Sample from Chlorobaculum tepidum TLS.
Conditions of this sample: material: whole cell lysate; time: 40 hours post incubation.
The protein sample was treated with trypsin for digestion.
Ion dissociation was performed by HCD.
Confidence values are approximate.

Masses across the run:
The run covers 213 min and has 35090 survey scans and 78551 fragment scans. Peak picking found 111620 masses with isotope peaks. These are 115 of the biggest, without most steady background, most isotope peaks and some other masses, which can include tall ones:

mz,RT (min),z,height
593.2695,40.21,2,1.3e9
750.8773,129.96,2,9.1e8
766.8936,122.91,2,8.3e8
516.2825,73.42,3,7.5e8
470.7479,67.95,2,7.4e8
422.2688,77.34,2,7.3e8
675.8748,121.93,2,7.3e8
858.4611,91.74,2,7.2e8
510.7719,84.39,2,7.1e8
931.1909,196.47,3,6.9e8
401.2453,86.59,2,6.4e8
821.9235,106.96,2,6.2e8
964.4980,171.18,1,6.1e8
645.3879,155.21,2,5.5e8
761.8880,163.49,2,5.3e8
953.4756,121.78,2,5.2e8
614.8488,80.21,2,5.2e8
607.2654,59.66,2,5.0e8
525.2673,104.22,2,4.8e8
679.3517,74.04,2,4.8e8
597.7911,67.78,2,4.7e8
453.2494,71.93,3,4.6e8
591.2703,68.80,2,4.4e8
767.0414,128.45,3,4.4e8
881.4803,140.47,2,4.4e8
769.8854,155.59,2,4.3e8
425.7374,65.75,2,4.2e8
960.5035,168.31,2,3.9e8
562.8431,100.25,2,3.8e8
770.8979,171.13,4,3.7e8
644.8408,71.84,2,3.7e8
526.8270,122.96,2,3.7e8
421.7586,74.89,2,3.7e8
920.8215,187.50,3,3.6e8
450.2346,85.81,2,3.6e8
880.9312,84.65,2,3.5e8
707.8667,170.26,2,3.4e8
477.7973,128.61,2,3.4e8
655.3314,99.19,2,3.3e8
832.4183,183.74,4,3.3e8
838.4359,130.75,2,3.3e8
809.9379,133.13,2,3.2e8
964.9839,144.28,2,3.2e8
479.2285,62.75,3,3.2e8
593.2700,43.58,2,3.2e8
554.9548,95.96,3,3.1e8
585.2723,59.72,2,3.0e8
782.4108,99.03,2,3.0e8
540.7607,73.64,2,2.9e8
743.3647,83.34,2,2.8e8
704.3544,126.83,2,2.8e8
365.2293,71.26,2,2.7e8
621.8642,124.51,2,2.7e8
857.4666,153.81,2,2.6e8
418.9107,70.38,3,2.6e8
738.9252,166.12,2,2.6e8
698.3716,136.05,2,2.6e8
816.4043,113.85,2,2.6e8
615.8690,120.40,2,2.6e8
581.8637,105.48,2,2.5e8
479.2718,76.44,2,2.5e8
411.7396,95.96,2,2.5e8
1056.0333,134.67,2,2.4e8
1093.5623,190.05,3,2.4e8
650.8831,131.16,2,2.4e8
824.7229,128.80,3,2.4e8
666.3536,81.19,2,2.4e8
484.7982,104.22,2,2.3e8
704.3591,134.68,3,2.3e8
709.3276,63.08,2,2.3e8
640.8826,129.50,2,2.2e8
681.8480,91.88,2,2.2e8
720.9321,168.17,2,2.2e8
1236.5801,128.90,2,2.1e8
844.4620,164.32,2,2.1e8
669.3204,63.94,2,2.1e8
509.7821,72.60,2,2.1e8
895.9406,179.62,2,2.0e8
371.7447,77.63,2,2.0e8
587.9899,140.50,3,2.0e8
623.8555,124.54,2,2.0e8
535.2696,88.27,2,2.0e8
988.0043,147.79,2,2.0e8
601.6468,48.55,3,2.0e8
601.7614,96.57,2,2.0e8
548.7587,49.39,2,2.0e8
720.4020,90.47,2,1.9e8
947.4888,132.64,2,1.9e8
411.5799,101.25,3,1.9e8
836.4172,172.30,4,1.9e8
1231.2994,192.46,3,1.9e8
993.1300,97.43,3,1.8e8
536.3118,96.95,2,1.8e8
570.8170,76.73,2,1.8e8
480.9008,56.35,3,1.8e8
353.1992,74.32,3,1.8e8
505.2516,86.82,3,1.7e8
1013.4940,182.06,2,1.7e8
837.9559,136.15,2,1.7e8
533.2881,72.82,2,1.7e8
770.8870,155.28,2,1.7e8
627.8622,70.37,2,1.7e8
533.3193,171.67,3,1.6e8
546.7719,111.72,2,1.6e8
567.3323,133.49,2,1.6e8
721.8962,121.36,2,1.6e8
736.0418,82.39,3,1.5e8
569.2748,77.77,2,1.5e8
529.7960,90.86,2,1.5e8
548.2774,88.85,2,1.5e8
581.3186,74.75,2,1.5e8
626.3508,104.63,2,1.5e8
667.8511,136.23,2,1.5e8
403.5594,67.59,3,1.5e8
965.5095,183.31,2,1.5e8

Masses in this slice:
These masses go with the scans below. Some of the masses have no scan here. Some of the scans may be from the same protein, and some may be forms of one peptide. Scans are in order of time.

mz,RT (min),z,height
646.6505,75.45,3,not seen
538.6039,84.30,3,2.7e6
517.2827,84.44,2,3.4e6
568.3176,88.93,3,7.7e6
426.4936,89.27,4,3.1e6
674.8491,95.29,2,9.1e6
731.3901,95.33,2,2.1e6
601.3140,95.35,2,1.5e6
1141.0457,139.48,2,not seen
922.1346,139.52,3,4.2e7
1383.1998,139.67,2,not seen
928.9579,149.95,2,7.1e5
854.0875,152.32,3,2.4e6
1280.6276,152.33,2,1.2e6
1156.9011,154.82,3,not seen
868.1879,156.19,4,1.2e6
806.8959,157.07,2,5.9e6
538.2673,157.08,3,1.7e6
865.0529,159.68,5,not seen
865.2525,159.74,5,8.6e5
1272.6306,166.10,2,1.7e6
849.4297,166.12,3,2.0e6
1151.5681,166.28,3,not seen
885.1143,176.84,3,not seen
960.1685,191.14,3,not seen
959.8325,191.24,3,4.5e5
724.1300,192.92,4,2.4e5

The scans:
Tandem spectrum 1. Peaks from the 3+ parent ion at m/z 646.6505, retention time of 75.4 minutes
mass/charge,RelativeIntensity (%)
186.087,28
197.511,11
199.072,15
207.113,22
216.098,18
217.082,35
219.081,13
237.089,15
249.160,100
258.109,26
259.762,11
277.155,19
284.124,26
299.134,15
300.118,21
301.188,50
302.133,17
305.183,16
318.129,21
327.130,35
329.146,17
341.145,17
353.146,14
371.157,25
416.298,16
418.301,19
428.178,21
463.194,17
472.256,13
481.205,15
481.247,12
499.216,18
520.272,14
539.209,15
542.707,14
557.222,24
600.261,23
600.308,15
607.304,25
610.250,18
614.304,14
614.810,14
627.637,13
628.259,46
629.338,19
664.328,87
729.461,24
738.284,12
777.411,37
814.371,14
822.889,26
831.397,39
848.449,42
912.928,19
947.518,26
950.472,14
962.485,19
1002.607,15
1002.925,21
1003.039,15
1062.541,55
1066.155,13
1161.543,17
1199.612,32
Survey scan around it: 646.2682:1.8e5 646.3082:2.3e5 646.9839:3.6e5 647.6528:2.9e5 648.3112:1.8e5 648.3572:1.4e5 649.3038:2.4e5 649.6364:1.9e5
Peaks accounted for: 249.16 = a2; 277.16 = b2; 305.18 = y3; 463.19 = YNAN internal; 520.27 = y5; 600.31 = y12++; 607.30 = y6; 664.33 = y7; 777.41 = y8; 822.89 = y16-NH3++; 831.40 = y16++; 848.45 = y9; 912.93 = y17++; 947.52 = y10; 1062.54 = y11; 1161.54 = b10; 1199.61 = y12
Peptide candidates:
* LYNANYHDVAIGSSQGTK (prob. 99%)
From: Uncharacterized protein (CT0828, Q8KE62)

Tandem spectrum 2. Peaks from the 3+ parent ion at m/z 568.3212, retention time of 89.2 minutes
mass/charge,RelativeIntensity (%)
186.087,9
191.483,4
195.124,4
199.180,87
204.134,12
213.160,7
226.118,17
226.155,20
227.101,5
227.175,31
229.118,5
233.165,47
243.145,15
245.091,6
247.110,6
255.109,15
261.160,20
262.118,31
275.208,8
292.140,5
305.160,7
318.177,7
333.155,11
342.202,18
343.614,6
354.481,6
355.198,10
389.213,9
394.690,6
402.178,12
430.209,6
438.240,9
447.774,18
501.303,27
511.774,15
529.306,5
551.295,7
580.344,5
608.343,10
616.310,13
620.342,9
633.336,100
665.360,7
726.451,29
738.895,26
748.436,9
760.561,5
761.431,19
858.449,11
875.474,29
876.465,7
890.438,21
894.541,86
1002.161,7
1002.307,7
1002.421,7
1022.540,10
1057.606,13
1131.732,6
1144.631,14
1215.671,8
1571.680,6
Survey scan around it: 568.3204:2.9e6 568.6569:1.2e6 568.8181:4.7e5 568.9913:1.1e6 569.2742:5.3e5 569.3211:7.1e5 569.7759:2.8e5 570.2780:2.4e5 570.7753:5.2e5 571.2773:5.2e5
Peaks accounted for: 199.18 = a2; 227.18 = b2; 275.21 = y2; 333.16 = FNA internal; 355.20 = KPE internal; 447.77 = y8++; 501.30 = y4; 529.31 = y9++; 580.34 = PKPEK internal; 608.34 = y11++; 620.34 = PAPKPE internal; 665.36 = y12++; 726.45 = y6; 738.90 = y13++; 894.54 = y8; 1057.61 = y9; 1144.63 = y10; 1215.67 = y11
Peptide candidates:
* IIFNASYPAPKPEKK (prob. 99%)
From: Uncharacterized protein (CT0828, Q8KE62)

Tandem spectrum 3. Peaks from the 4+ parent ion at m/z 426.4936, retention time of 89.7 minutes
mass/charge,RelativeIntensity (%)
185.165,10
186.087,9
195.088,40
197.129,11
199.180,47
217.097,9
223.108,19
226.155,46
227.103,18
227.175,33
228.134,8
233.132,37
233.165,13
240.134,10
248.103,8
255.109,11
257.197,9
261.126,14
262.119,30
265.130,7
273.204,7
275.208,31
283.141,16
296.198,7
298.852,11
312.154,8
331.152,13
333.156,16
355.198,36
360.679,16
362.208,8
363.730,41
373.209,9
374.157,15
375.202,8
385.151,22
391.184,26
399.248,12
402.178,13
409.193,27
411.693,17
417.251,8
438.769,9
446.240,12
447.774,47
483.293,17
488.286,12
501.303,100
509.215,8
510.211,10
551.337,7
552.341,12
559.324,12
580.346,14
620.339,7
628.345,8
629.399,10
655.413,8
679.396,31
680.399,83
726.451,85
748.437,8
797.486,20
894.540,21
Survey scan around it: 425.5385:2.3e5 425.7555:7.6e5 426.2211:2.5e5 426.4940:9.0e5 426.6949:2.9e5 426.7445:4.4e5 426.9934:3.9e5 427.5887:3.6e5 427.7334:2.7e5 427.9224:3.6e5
Same neutral mass as scan 2, in a different charge state. Recurring here: that scan's b2, y2, y4, y6, y8 and y8++.
Peaks accounted for: 199.18 = a2; 227.18 = b2; 257.20 = y2-H2O; 275.21 = y2; 298.85 = y8+++; 333.16 = FNA internal; 355.20 = KPE internal; 363.73 = y6++; 375.20 = IFN internal; 399.25 = y7++; 438.77 = y8-H2O++; 446.24 = IFNA internal; 447.77 = y8++; 483.29 = y4-H2O; 488.29 = b4; 501.30 = y4; 559.32 = b5; 580.35 = PKPEK internal; 620.34 = PAPKPE internal; 628.35 = b6-H2O; 629.40 = y5; 726.45 = y6; 797.49 = y7; 894.54 = y8
Peptide candidates:
* IIFNASYPAPKPEKK (prob. 99%)
From: Uncharacterized protein (CT0828, Q8KE62)

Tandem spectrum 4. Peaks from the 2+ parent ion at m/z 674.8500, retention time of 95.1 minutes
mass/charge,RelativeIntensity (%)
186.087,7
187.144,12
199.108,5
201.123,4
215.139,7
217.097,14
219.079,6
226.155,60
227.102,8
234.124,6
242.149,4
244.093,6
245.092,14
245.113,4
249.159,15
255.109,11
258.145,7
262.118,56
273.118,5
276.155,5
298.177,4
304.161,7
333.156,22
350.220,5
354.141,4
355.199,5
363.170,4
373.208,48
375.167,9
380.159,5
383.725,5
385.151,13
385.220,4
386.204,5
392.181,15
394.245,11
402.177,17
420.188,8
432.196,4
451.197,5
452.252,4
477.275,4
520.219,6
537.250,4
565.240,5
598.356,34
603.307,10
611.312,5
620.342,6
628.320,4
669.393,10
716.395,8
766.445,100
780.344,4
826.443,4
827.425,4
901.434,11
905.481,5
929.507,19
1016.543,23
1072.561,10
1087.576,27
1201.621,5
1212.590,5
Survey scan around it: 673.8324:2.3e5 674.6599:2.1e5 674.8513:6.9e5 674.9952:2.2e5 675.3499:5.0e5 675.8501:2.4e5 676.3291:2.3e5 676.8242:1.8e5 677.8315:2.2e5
Peaks accounted for: 186.09 = NA internal; 199.11 = PE-CO internal; 226.16 = PK internal; 227.10 = PE internal; 234.12 = a2; 245.09 = b2-NH3; 255.11 = NAS-H2O internal; 258.15 = y2-H2O; 262.12 = b2; 273.12 = NAS internal; 276.16 = y2; 333.16 = b3; 355.20 = y3-H2O; 373.21 = y3; 383.73 = y7++; 394.25 = PAPK internal; 402.18 = b4-H2O; 420.19 = b4; 452.25 = PKPE internal; 565.24 = b5-H2O; 598.36 = y5; 620.34 = PAPKPE internal; 669.39 = y6; 766.45 = y7; 929.51 = y8; 1016.54 = y9; 1087.58 = y10; 1201.62 = y11
Peptide candidates:
* FNASYPAPKPEK (prob. 99%)
From: Uncharacterized protein (CT0828, Q8KE62)

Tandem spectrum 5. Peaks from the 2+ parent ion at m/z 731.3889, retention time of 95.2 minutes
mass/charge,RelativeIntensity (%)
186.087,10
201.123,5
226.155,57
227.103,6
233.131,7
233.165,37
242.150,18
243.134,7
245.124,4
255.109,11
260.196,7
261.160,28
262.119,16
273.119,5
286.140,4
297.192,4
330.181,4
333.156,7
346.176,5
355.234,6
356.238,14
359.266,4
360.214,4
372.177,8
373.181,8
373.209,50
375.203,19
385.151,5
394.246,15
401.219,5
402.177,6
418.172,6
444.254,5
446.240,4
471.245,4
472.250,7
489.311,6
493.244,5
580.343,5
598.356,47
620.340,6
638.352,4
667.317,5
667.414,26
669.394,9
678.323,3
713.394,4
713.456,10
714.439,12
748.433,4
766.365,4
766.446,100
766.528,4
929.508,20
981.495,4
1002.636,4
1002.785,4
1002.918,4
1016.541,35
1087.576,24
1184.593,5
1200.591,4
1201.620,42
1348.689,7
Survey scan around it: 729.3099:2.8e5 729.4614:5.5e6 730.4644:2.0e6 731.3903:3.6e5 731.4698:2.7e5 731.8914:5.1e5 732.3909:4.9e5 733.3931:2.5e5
Compared with scan 4, this peptide measures about 113.08 Da heavier. Shared peaks include that scan's y3, y5, y6, y7, y8, y9, y10 and y11. Moved by the same mass: scan 4's b2 to 375.20 (b3 here), b3 to 446.24 (b4 here).
Peaks accounted for: 186.09 = NA internal; 226.16 = PK internal; 227.10 = PE internal; 233.17 = a2; 255.11 = NAS-H2O internal; 261.16 = b2; 262.12 = FN internal; 273.12 = NAS internal; 297.19 = APK internal; 333.16 = FNA internal; 373.21 = y3; 375.20 = b3; 394.25 = PAPK internal; 446.24 = b4; 580.34 = y5-H2O; 598.36 = y5; 620.34 = PAPKPE internal; 669.39 = y6; 678.32 = b6-H2O; 748.43 = y7-H2O; 766.45 = y7; 929.51 = y8; 1016.54 = y9; 1087.58 = y10; 1184.59 = y11-NH3; 1201.62 = y11; 1348.69 = y12
Peptide candidates:
* IFNASYPAPKPEK (prob. 99%)
From: Uncharacterized protein (CT0828, Q8KE62)

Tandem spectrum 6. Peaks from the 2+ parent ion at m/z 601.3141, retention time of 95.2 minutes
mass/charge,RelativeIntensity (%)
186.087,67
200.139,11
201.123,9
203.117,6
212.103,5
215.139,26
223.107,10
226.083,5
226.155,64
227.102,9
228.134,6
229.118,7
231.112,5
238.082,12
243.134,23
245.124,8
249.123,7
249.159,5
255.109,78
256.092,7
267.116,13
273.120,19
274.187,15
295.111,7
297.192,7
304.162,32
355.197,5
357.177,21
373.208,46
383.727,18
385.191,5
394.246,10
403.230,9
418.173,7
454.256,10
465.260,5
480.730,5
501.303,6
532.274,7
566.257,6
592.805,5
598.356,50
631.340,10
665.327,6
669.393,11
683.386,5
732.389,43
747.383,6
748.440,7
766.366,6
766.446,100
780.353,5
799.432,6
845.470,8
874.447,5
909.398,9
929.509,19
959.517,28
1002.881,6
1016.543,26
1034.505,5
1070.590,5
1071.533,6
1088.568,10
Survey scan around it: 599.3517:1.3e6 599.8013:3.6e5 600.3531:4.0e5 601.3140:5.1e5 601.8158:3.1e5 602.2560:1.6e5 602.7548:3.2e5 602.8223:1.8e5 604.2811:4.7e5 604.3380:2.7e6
Against scan 4, the neutral mass is about 147.07 Da lighter. Shared peaks include scan 4's y3, y5, y6, y7, y7++, y8 and y9. Shifted by that mass: scan 4's b3 to 186.09 (b2 here), b4 to 273.12 (b3 here).
Peaks accounted for: 186.09 = b2; 226.16 = PK internal; 227.10 = PE internal; 245.12 = a3; 255.11 = b3-H2O; 256.09 = b3-NH3; 273.12 = b3; 297.19 = APK internal; 355.20 = y3-H2O; 373.21 = y3; 383.73 = y7++; 394.25 = PAPK internal; 418.17 = b4-H2O; 465.26 = y8++; 501.30 = y4; 592.81 = precursor-NH3++; 598.36 = y5; 669.39 = y6; 748.44 = y7-H2O; 766.45 = y7; 929.51 = y8; 1016.54 = y9
Peptide candidates:
* NASYPAPKPEK (prob. 99%)
From: Uncharacterized protein (CT0828, Q8KE62)

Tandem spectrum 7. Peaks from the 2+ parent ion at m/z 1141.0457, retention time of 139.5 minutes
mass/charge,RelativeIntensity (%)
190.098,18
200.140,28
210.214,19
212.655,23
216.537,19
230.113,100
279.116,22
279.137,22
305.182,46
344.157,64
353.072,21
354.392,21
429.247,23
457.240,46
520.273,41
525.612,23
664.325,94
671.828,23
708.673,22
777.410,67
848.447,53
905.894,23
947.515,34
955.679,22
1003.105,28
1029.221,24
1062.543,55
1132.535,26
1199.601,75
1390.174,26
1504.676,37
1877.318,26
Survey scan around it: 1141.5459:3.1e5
Compared with scan 1, the neutral mass is about 343.15 Da heavier. Recurring here: that scan's y3, y5, y7, y8, y9, y10, y11 and y12. Moved by the same mass: that scan's b10 to 1504.68 (b13 here).
Peaks accounted for: 230.11 = b2; 305.18 = y3; 344.16 = b3; 429.25 = a4; 457.24 = b4; 520.27 = y5; 664.33 = y7; 777.41 = y8; 848.45 = y9; 947.52 = y10; 1062.54 = y11; 1132.54 = precursor-NH3++; 1199.60 = y12; 1504.68 = b13
Peptide candidates:
* TQNLYNANYHDVAIGSSQGTK (prob. 99%)
From: Uncharacterized protein (CT0828, Q8KE62)

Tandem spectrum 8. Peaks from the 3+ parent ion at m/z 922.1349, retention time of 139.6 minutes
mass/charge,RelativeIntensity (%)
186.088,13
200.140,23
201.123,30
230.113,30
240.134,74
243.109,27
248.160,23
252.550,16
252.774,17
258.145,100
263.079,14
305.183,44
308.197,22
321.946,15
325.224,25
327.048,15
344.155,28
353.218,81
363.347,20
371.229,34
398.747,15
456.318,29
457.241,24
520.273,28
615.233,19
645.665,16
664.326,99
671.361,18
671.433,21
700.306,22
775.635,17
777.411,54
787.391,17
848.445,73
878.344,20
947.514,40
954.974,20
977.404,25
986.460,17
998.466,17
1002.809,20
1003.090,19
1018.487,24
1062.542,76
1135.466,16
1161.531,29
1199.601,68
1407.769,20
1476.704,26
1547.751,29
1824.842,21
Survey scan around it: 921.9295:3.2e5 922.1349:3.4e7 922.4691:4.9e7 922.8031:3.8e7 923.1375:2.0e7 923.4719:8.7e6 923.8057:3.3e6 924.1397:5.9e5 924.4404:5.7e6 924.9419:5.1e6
Against scan 7, the neutral mass is about 483.31 Da heavier. Shared peaks include that scan's y3, y5, y7, y8, y9, y10, y11 and y12.
Peaks accounted for: 186.09 = NA internal; 201.12 = LS internal; 230.11 = TQ internal; 240.13 = b3-H2O; 243.11 = QN internal; 248.16 = y2; 258.15 = b3; 305.18 = y3; 344.16 = TQN internal; 353.22 = b4-H2O; 371.23 = b4; 457.24 = LTQN internal; 520.27 = y5; 664.33 = y7; 777.41 = y8; 848.45 = y9; 947.51 = y10; 1062.54 = y11; 1199.60 = y12; 1476.70 = y14; 1547.75 = y15; 1824.84 = y17
Peptide candidates:
* GLSLLTQNLYNANYHDVAIGSSQGTK (prob. 99%)
From: Uncharacterized protein (CT0828, Q8KE62)

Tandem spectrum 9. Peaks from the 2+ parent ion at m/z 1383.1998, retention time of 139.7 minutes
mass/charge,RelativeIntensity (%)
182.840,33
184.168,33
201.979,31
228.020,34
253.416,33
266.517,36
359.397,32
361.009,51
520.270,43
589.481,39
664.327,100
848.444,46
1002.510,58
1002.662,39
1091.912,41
Peaks accounted for: 520.27 = y5; 664.33 = y7; 848.44 = y9
Peptide candidates:
* GLSLLTQNLYNANYHDVAIGSSQGTK at M+1 (prob. 60%)
* anything else (prob. 40%)
From: Uncharacterized protein (CT0828, Q8KE62), if the peptide is right

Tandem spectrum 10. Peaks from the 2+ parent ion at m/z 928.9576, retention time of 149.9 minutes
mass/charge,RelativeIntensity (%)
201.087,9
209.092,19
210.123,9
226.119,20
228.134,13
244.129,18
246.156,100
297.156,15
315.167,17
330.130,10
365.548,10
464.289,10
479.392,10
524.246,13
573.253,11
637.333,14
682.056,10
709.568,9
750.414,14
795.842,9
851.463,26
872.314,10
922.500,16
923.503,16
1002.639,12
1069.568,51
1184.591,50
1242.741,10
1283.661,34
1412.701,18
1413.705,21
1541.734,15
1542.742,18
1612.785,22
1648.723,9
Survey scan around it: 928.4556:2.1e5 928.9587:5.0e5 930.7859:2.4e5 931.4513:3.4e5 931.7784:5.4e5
Peaks accounted for: 201.09 = AE internal; 226.12 = b2-H2O; 244.13 = b2; 246.16 = y2; 297.16 = b3-H2O; 315.17 = b3; 330.13 = AEE internal; 524.25 = y4; 573.25 = b5; 637.33 = y5; 750.41 = y6; 851.46 = y7; 922.50 = y8; 923.50 = y8 isotope; 1069.57 = y9; 1184.59 = y10; 1283.66 = y11; 1412.70 = y12; 1413.71 = y12 isotope; 1541.73 = y13; 1542.74 = y13 isotope; 1612.79 = y14
Peptide candidates:
* DKAEEVDFATLLYDAR at M+1 (prob. 99%)
From: Uncharacterized protein (CT0828, Q8KE62)

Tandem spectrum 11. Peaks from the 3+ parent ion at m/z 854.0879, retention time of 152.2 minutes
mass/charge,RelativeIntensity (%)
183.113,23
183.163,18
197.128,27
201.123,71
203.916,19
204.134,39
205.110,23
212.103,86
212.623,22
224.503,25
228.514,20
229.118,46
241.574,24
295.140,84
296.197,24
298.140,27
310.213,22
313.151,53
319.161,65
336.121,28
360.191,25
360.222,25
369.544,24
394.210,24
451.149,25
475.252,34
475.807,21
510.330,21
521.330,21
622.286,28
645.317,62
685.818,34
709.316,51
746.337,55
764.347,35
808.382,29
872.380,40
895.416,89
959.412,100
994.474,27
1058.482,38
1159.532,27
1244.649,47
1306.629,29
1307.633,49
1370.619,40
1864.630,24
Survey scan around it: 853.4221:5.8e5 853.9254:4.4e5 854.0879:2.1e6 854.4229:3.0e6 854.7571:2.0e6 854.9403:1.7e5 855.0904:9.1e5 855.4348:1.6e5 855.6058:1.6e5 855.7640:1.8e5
Peaks accounted for: 201.12 = a2; 204.13 = y2; 229.12 = b2; 295.14 = PNT-H2O internal; 313.15 = PNT internal; 319.16 = y3; 336.12 = DGY internal; 451.15 = DGYD internal; 475.25 = y5; 622.29 = y6; 645.32 = y7-CH4SO; 685.82 = y13++; 709.32 = y7; 746.34 = b7-H2O; 764.35 = b7; 808.38 = y8-CH4SO; 872.38 = y8; 895.42 = y9-CH4SO; 959.41 = y9; 1058.48 = y10; 1159.53 = y11; 1306.63 = y13-CH4SO; 1370.62 = y13
Peptide candidates:
* LDGYDVTLLTVPNTVSYSM(+15.99)GVDGK (prob. 99%)
From: Uncharacterized protein (CT0828, Q8KE62)

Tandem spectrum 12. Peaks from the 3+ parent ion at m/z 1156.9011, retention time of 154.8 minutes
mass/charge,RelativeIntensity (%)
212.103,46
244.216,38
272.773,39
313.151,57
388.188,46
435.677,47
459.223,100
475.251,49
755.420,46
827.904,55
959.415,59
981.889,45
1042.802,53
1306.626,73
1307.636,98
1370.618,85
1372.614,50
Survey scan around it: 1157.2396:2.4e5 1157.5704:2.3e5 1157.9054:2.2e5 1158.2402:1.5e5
Against scan 11, this peptide measures about 908.44 Da heavier. Recurring here: scan 11's y5, y9 and y13.
Peaks accounted for: 313.15 = PNT internal; 388.19 = b3; 459.22 = b4; 475.25 = y5; 827.90 = b15-H2O++; 959.42 = y9; 1306.63 = y13-CH4SO; 1307.64 = y13-CH4SO isotope; 1370.62 = y13
Peptide candidates:
* (-17.03)-QYIAANHKLDGYDVTLLTVPNTVSYSM(+15.99)GVDGK (prob. 60%)
* anything else (prob. 40%)
From: Uncharacterized protein (CT0828, Q8KE62), if the peptide is right

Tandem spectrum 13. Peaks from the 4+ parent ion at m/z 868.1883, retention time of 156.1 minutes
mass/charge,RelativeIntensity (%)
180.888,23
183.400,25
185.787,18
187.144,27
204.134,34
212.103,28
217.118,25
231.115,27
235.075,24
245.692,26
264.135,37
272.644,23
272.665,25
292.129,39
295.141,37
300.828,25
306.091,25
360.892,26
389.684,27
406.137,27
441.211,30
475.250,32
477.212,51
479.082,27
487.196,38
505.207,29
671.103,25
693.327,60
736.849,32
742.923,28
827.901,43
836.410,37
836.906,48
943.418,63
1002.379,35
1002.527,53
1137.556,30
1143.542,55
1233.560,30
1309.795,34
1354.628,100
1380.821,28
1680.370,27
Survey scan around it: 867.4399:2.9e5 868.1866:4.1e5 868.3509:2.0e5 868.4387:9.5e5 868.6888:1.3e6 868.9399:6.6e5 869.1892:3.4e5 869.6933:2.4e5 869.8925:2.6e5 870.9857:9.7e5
Peaks accounted for: 204.13 = y2; 212.10 = PN internal; 264.14 = a2; 292.13 = b2; 475.25 = y5; 693.33 = y7; 736.85 = b13-NH3++; 836.41 = b15-H2O++; 836.91 = b15-NH3++; 943.42 = y9; 1143.54 = y11; 1354.63 = y13
Peptide candidates:
* QYIAANHKLDGYDVTLLTVPNTVSYSMGVDGK (prob. 60%)
* anything else (prob. 40%)
From: Uncharacterized protein (CT0828, Q8KE62), if the peptide is right

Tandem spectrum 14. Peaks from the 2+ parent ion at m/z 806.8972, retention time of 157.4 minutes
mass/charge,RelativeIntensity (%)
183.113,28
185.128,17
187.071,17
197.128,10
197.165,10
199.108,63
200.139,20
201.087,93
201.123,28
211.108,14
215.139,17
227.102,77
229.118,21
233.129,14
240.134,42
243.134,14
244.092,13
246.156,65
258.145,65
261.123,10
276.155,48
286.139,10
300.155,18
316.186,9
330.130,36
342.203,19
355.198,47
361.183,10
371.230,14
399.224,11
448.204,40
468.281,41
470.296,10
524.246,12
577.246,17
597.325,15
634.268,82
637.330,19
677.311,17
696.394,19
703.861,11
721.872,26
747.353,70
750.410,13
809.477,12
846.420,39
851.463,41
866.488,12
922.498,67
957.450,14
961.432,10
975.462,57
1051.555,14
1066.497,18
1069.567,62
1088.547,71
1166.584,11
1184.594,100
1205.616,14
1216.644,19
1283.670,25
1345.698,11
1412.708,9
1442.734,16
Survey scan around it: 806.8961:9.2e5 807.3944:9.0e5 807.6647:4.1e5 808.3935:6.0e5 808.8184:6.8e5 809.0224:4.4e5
Peaks accounted for: 201.09 = b2; 246.16 = y2; 330.13 = b3; 361.18 = y3; 524.25 = y4; 637.33 = y5; 750.41 = y6; 851.46 = y7; 922.50 = y8; 1051.56 = y9-H2O; 1069.57 = y9; 1166.58 = y10-H2O; 1184.59 = y10; 1283.67 = y11; 1412.71 = y12
Peptide candidates:
* AEEVDFATLLYDAR (prob. 99%)
From: Uncharacterized protein (CT0828, Q8KE62)

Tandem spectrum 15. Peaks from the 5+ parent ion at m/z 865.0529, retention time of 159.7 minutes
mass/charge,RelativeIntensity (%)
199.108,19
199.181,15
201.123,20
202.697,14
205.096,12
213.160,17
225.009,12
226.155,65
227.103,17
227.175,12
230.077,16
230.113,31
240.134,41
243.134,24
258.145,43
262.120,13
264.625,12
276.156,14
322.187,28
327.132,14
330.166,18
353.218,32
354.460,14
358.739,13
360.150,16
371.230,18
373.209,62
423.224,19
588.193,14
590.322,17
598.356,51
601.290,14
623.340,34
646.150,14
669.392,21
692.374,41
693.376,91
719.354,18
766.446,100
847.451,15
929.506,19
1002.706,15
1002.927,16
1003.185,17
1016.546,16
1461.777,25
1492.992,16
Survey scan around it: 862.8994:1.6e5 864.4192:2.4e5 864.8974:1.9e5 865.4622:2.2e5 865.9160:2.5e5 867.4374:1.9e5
Peaks accounted for: 240.13 = b3-H2O; 258.15 = b3; 276.16 = y2; 353.22 = b4-H2O; 360.15 = GSSQ internal; 371.23 = b4; 373.21 = y3; 598.36 = y5; 669.39 = y6; 766.45 = y7; 929.51 = y8; 1016.55 = y9; 1461.78 = y13
Peptide candidates:
* GLSLLTQNLYNANYHDVAIGSSQGTKIIFNASYPAPKPEK at M+1 (prob. 80%)
* anything else (prob. 20%)
From: Uncharacterized protein (CT0828, Q8KE62), if the peptide is right

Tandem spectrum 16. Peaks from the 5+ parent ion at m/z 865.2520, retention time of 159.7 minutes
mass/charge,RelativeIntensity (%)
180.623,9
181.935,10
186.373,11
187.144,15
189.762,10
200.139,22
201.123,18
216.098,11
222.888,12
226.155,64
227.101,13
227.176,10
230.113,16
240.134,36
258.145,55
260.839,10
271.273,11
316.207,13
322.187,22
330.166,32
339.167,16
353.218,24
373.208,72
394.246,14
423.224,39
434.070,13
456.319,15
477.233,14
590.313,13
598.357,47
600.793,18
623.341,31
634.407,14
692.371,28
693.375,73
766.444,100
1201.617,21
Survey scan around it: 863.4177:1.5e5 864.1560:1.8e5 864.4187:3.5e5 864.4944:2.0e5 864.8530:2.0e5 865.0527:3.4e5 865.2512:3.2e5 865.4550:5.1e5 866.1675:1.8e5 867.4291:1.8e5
Peaks accounted for: 240.13 = b3-H2O; 258.15 = b3; 353.22 = b4-H2O; 373.21 = y3; 394.25 = PAPK internal; 456.32 = TKII internal; 598.36 = y5; 766.44 = y7; 1201.62 = y11
Peptide candidates:
* GLSLLTQNLYNANYHDVAIGSSQGTKIIFNASYPAPKPEK at M+2 (prob. 45%)
* anything else (prob. 55%)
From: Uncharacterized protein (CT0828, Q8KE62), if the peptide is right

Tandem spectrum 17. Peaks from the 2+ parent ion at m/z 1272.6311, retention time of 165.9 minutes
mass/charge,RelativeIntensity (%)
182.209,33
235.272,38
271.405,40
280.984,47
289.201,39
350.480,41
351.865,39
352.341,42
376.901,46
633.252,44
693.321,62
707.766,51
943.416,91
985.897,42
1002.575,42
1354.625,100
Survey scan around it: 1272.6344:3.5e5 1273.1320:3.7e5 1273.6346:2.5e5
Against scan 11, the neutral mass is about 15.99 Da lighter. Shifted by that mass: scan 11's y7 to 693.32, y9 to 943.42, y13 to 1354.63.
Peaks accounted for: 693.32 = y7; 943.42 = y9; 1354.63 = y13
Peptide candidates:
* LDGYDVTLLTVPNTVSYSMGVDGK (prob. 60%)
* anything else (prob. 40%)
From: Uncharacterized protein (CT0828, Q8KE62), if the peptide is right

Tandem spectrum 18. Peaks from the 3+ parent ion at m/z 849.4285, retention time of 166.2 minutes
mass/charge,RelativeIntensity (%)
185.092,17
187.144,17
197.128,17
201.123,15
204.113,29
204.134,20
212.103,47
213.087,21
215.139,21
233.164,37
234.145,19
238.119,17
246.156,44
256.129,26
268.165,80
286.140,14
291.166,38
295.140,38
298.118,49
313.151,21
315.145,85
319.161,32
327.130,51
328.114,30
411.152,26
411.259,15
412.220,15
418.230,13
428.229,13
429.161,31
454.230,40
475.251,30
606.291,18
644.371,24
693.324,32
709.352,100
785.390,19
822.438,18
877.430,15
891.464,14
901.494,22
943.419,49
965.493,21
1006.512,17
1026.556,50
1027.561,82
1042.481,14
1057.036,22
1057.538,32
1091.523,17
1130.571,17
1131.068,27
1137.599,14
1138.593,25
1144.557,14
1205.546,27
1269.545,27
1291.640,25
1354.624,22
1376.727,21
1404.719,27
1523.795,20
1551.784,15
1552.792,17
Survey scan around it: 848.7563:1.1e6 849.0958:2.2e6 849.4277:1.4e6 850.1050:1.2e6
Peaks accounted for: 201.12 = a2; 204.13 = y2; 286.14 = b3; 319.16 = y3; 418.23 = y4; 475.25 = y5; 606.29 = y6; 693.32 = y7; 877.43 = b8; 943.42 = y9; 1042.48 = y10; 1354.62 = y13
Peptide candidates:
* LDGYDVTLLTVPNTVSYSMGVDGK at M+2 (prob. 90%)
From: Uncharacterized protein (CT0828, Q8KE62)

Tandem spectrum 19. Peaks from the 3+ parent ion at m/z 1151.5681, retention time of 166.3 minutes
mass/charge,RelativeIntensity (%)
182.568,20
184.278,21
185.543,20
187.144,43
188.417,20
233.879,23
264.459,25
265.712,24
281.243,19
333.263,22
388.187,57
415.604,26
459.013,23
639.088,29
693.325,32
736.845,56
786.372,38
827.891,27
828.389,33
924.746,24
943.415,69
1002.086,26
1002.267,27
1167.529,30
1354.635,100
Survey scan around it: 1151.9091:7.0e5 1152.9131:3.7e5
Peaks accounted for: 388.19 = b3; 693.33 = y7; 736.85 = b13++; 786.37 = b14++; 827.89 = b15-H2O++; 828.39 = b15-NH3++; 943.42 = y9; 1354.64 = y13
Peptide candidates:
* (-17.03)-QYIAANHKLDGYDVTLLTVPNTVSYSMGVDGK (prob. 60%)
* anything else (prob. 40%)
From: Uncharacterized protein (CT0828, Q8KE62), if the peptide is right

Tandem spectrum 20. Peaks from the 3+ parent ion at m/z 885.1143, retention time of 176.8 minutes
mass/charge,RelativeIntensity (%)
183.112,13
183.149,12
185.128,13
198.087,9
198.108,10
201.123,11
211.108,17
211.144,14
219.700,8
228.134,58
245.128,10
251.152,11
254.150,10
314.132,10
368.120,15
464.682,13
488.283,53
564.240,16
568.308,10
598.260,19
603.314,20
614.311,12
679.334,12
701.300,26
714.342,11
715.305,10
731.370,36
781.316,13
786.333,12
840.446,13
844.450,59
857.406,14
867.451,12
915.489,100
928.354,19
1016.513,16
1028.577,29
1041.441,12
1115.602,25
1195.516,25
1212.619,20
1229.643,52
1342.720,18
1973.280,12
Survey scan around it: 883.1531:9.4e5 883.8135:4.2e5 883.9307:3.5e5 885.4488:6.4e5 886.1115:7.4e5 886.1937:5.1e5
Peaks accounted for: nothing assigned
Peptide candidates: not identified

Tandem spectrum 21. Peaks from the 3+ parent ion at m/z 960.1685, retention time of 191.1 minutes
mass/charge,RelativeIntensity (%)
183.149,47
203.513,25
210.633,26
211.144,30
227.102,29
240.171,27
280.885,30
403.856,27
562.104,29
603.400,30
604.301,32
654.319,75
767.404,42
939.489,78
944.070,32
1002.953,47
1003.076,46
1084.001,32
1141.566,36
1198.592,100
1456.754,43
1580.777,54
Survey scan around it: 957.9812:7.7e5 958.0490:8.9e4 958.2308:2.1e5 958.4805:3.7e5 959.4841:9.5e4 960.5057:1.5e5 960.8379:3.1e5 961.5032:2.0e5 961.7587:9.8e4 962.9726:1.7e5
Peaks accounted for: 183.15 = PL-CO internal; 211.14 = PL internal; 654.32 = y6; 767.40 = y7; 939.49 = y9; 1141.57 = y11; 1198.59 = y12; 1580.78 = y16
Peptide candidates:
* ASGMTVAPLVSGLIN(+0.98)GPLGAMTALSTGFSR at M+1 (prob. 60%)
* anything else (prob. 40%)
From: Uncharacterized protein (CT0828, Q8KE62), if the peptide is right

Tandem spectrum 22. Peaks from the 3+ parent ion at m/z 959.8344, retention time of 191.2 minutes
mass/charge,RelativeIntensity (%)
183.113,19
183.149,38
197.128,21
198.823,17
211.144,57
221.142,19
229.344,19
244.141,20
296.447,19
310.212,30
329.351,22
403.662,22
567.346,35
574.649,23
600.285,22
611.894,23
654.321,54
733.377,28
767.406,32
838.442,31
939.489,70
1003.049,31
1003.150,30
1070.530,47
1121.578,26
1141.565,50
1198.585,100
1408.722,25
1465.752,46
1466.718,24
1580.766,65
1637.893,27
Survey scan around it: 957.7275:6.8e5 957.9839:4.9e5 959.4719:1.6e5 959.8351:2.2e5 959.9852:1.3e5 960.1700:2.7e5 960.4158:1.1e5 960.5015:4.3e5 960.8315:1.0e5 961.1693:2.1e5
Peaks accounted for: 183.15 = PL-CO internal; 211.14 = PL internal; 244.14 = y2-H2O; 310.21 = PLV internal; 567.35 = PLVSGL internal; 600.29 = b7-H2O; 654.32 = y6; 733.38 = y15++; 767.41 = y7; 838.44 = y8; 939.49 = y9; 1070.53 = y10; 1141.57 = y11; 1198.59 = y12; 1408.72 = y14; 1465.75 = y15; 1580.77 = y16
Peptide candidates:
* ASGMTVAPLVSGLIN(+0.98)GPLGAMTALSTGFSR (prob. 90%)
From: Uncharacterized protein (CT0828, Q8KE62)

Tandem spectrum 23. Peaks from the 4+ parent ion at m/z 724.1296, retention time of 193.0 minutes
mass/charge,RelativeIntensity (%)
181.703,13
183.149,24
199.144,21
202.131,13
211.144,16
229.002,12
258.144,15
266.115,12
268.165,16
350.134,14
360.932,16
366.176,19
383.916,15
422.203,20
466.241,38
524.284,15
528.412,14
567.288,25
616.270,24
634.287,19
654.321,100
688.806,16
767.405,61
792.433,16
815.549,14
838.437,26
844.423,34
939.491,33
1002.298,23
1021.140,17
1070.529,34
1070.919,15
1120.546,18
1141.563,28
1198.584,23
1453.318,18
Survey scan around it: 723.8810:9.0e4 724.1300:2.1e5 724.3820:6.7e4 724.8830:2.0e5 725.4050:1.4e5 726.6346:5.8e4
Peaks accounted for: 183.15 = PL-CO internal; 211.14 = PL internal; 258.14 = SGL internal; 268.17 = VAP internal; 466.24 = y4; 567.29 = y5; 616.27 = b7-H2O; 634.29 = b7; 654.32 = y6; 767.41 = y7; 838.44 = y8; 844.42 = b9; 939.49 = y9; 1070.53 = y10; 1141.56 = y11; 1198.58 = y12
Peptide candidates:
* ASGM(+15.99)TVAPLVSGLINGPLGAMTALSTGFSR at M+1 (prob. 85%)
* ASGM(+15.99)TVAPLVSGLIN(+0.98)GPLGAMTALSTGFSR (prob. 5%)
The 1 Da shift has two readings: isotope or deamidation.
From: Uncharacterized protein (CT0828, Q8KE62)

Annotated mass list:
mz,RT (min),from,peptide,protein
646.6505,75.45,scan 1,LYNANYHDVAIGSSQGTK,Uncharacterized protein (Q8KE62)
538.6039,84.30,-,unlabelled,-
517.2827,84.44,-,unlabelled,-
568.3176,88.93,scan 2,IIFNASYPAPKPEKK,Uncharacterized protein (Q8KE62)
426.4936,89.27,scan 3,IIFNASYPAPKPEKK,Uncharacterized protein (Q8KE62)
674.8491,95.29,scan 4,FNASYPAPKPEK,Uncharacterized protein (Q8KE62)
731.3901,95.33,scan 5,IFNASYPAPKPEK,Uncharacterized protein (Q8KE62)
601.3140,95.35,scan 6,NASYPAPKPEK,Uncharacterized protein (Q8KE62)
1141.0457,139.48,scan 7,TQNLYNANYHDVAIGSSQGTK,Uncharacterized protein (Q8KE62)
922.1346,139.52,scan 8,GLSLLTQNLYNANYHDVAIGSSQGTK,Uncharacterized protein (Q8KE62)
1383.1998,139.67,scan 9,GLSLLTQNLYNANYHDVAIGSSQGTK at M+1 (uncertain),"Uncharacterized protein (Q8KE62), if the peptide is right"
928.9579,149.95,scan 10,DKAEEVDFATLLYDAR at M+1,Uncharacterized protein (Q8KE62)
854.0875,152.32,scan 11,LDGYDVTLLTVPNTVSYSM(+15.99)GVDGK,Uncharacterized protein (Q8KE62)
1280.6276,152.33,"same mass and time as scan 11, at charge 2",LDGYDVTLLTVPNTVSYSM(+15.99)GVDGK,Uncharacterized protein (Q8KE62)
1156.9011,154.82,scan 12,(-17.03)-QYIAANHKLDGYDVTLLTVPNTVSYSM(+15.99)GVDGK (uncertain),"Uncharacterized protein (Q8KE62), if the peptide is right"
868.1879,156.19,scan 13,QYIAANHKLDGYDVTLLTVPNTVSYSMGVDGK (uncertain),"Uncharacterized protein (Q8KE62), if the peptide is right"
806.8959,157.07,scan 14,AEEVDFATLLYDAR,Uncharacterized protein (Q8KE62)
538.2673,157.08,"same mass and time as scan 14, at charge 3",AEEVDFATLLYDAR,Uncharacterized protein (Q8KE62)
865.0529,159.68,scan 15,GLSLLTQNLYNANYHDVAIGSSQGTKIIFNASYPAPKPEK at M+1 (uncertain),"Uncharacterized protein (Q8KE62), if the peptide is right"
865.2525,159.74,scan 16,GLSLLTQNLYNANYHDVAIGSSQGTKIIFNASYPAPKPEK at M+2 (only a guess),"Uncharacterized protein (Q8KE62), if the peptide is right"
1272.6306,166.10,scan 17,LDGYDVTLLTVPNTVSYSMGVDGK (uncertain),"Uncharacterized protein (Q8KE62), if the peptide is right"
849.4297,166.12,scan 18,LDGYDVTLLTVPNTVSYSMGVDGK at M+2,Uncharacterized protein (Q8KE62)
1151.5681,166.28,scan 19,(-17.03)-QYIAANHKLDGYDVTLLTVPNTVSYSMGVDGK (uncertain),"Uncharacterized protein (Q8KE62), if the peptide is right"
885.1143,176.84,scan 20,unlabelled,-
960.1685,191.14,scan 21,ASGMTVAPLVSGLIN(+0.98)GPLGAMTALSTGFSR at M+1 (uncertain),"Uncharacterized protein (Q8KE62), if the peptide is right"
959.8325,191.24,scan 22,ASGMTVAPLVSGLIN(+0.98)GPLGAMTALSTGFSR,Uncharacterized protein (Q8KE62)
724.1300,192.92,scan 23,ASGM(+15.99)TVAPLVSGLINGPLGAMTALSTGFSR at M+1,Uncharacterized protein (Q8KE62)

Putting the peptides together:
- Scans 1, 2, 3, 4, 5, 6, 7, 8, 10, 11, 14, 18, 22 and 23: 11 peptides of Uncharacterized protein (CT0828, Q8KE62). These scans cover residues 130-170, 197-212 and 221-274 of its 337 residues. Scans 9, 12, 13, 15, 16, 17, 19 and 21 may belong here too.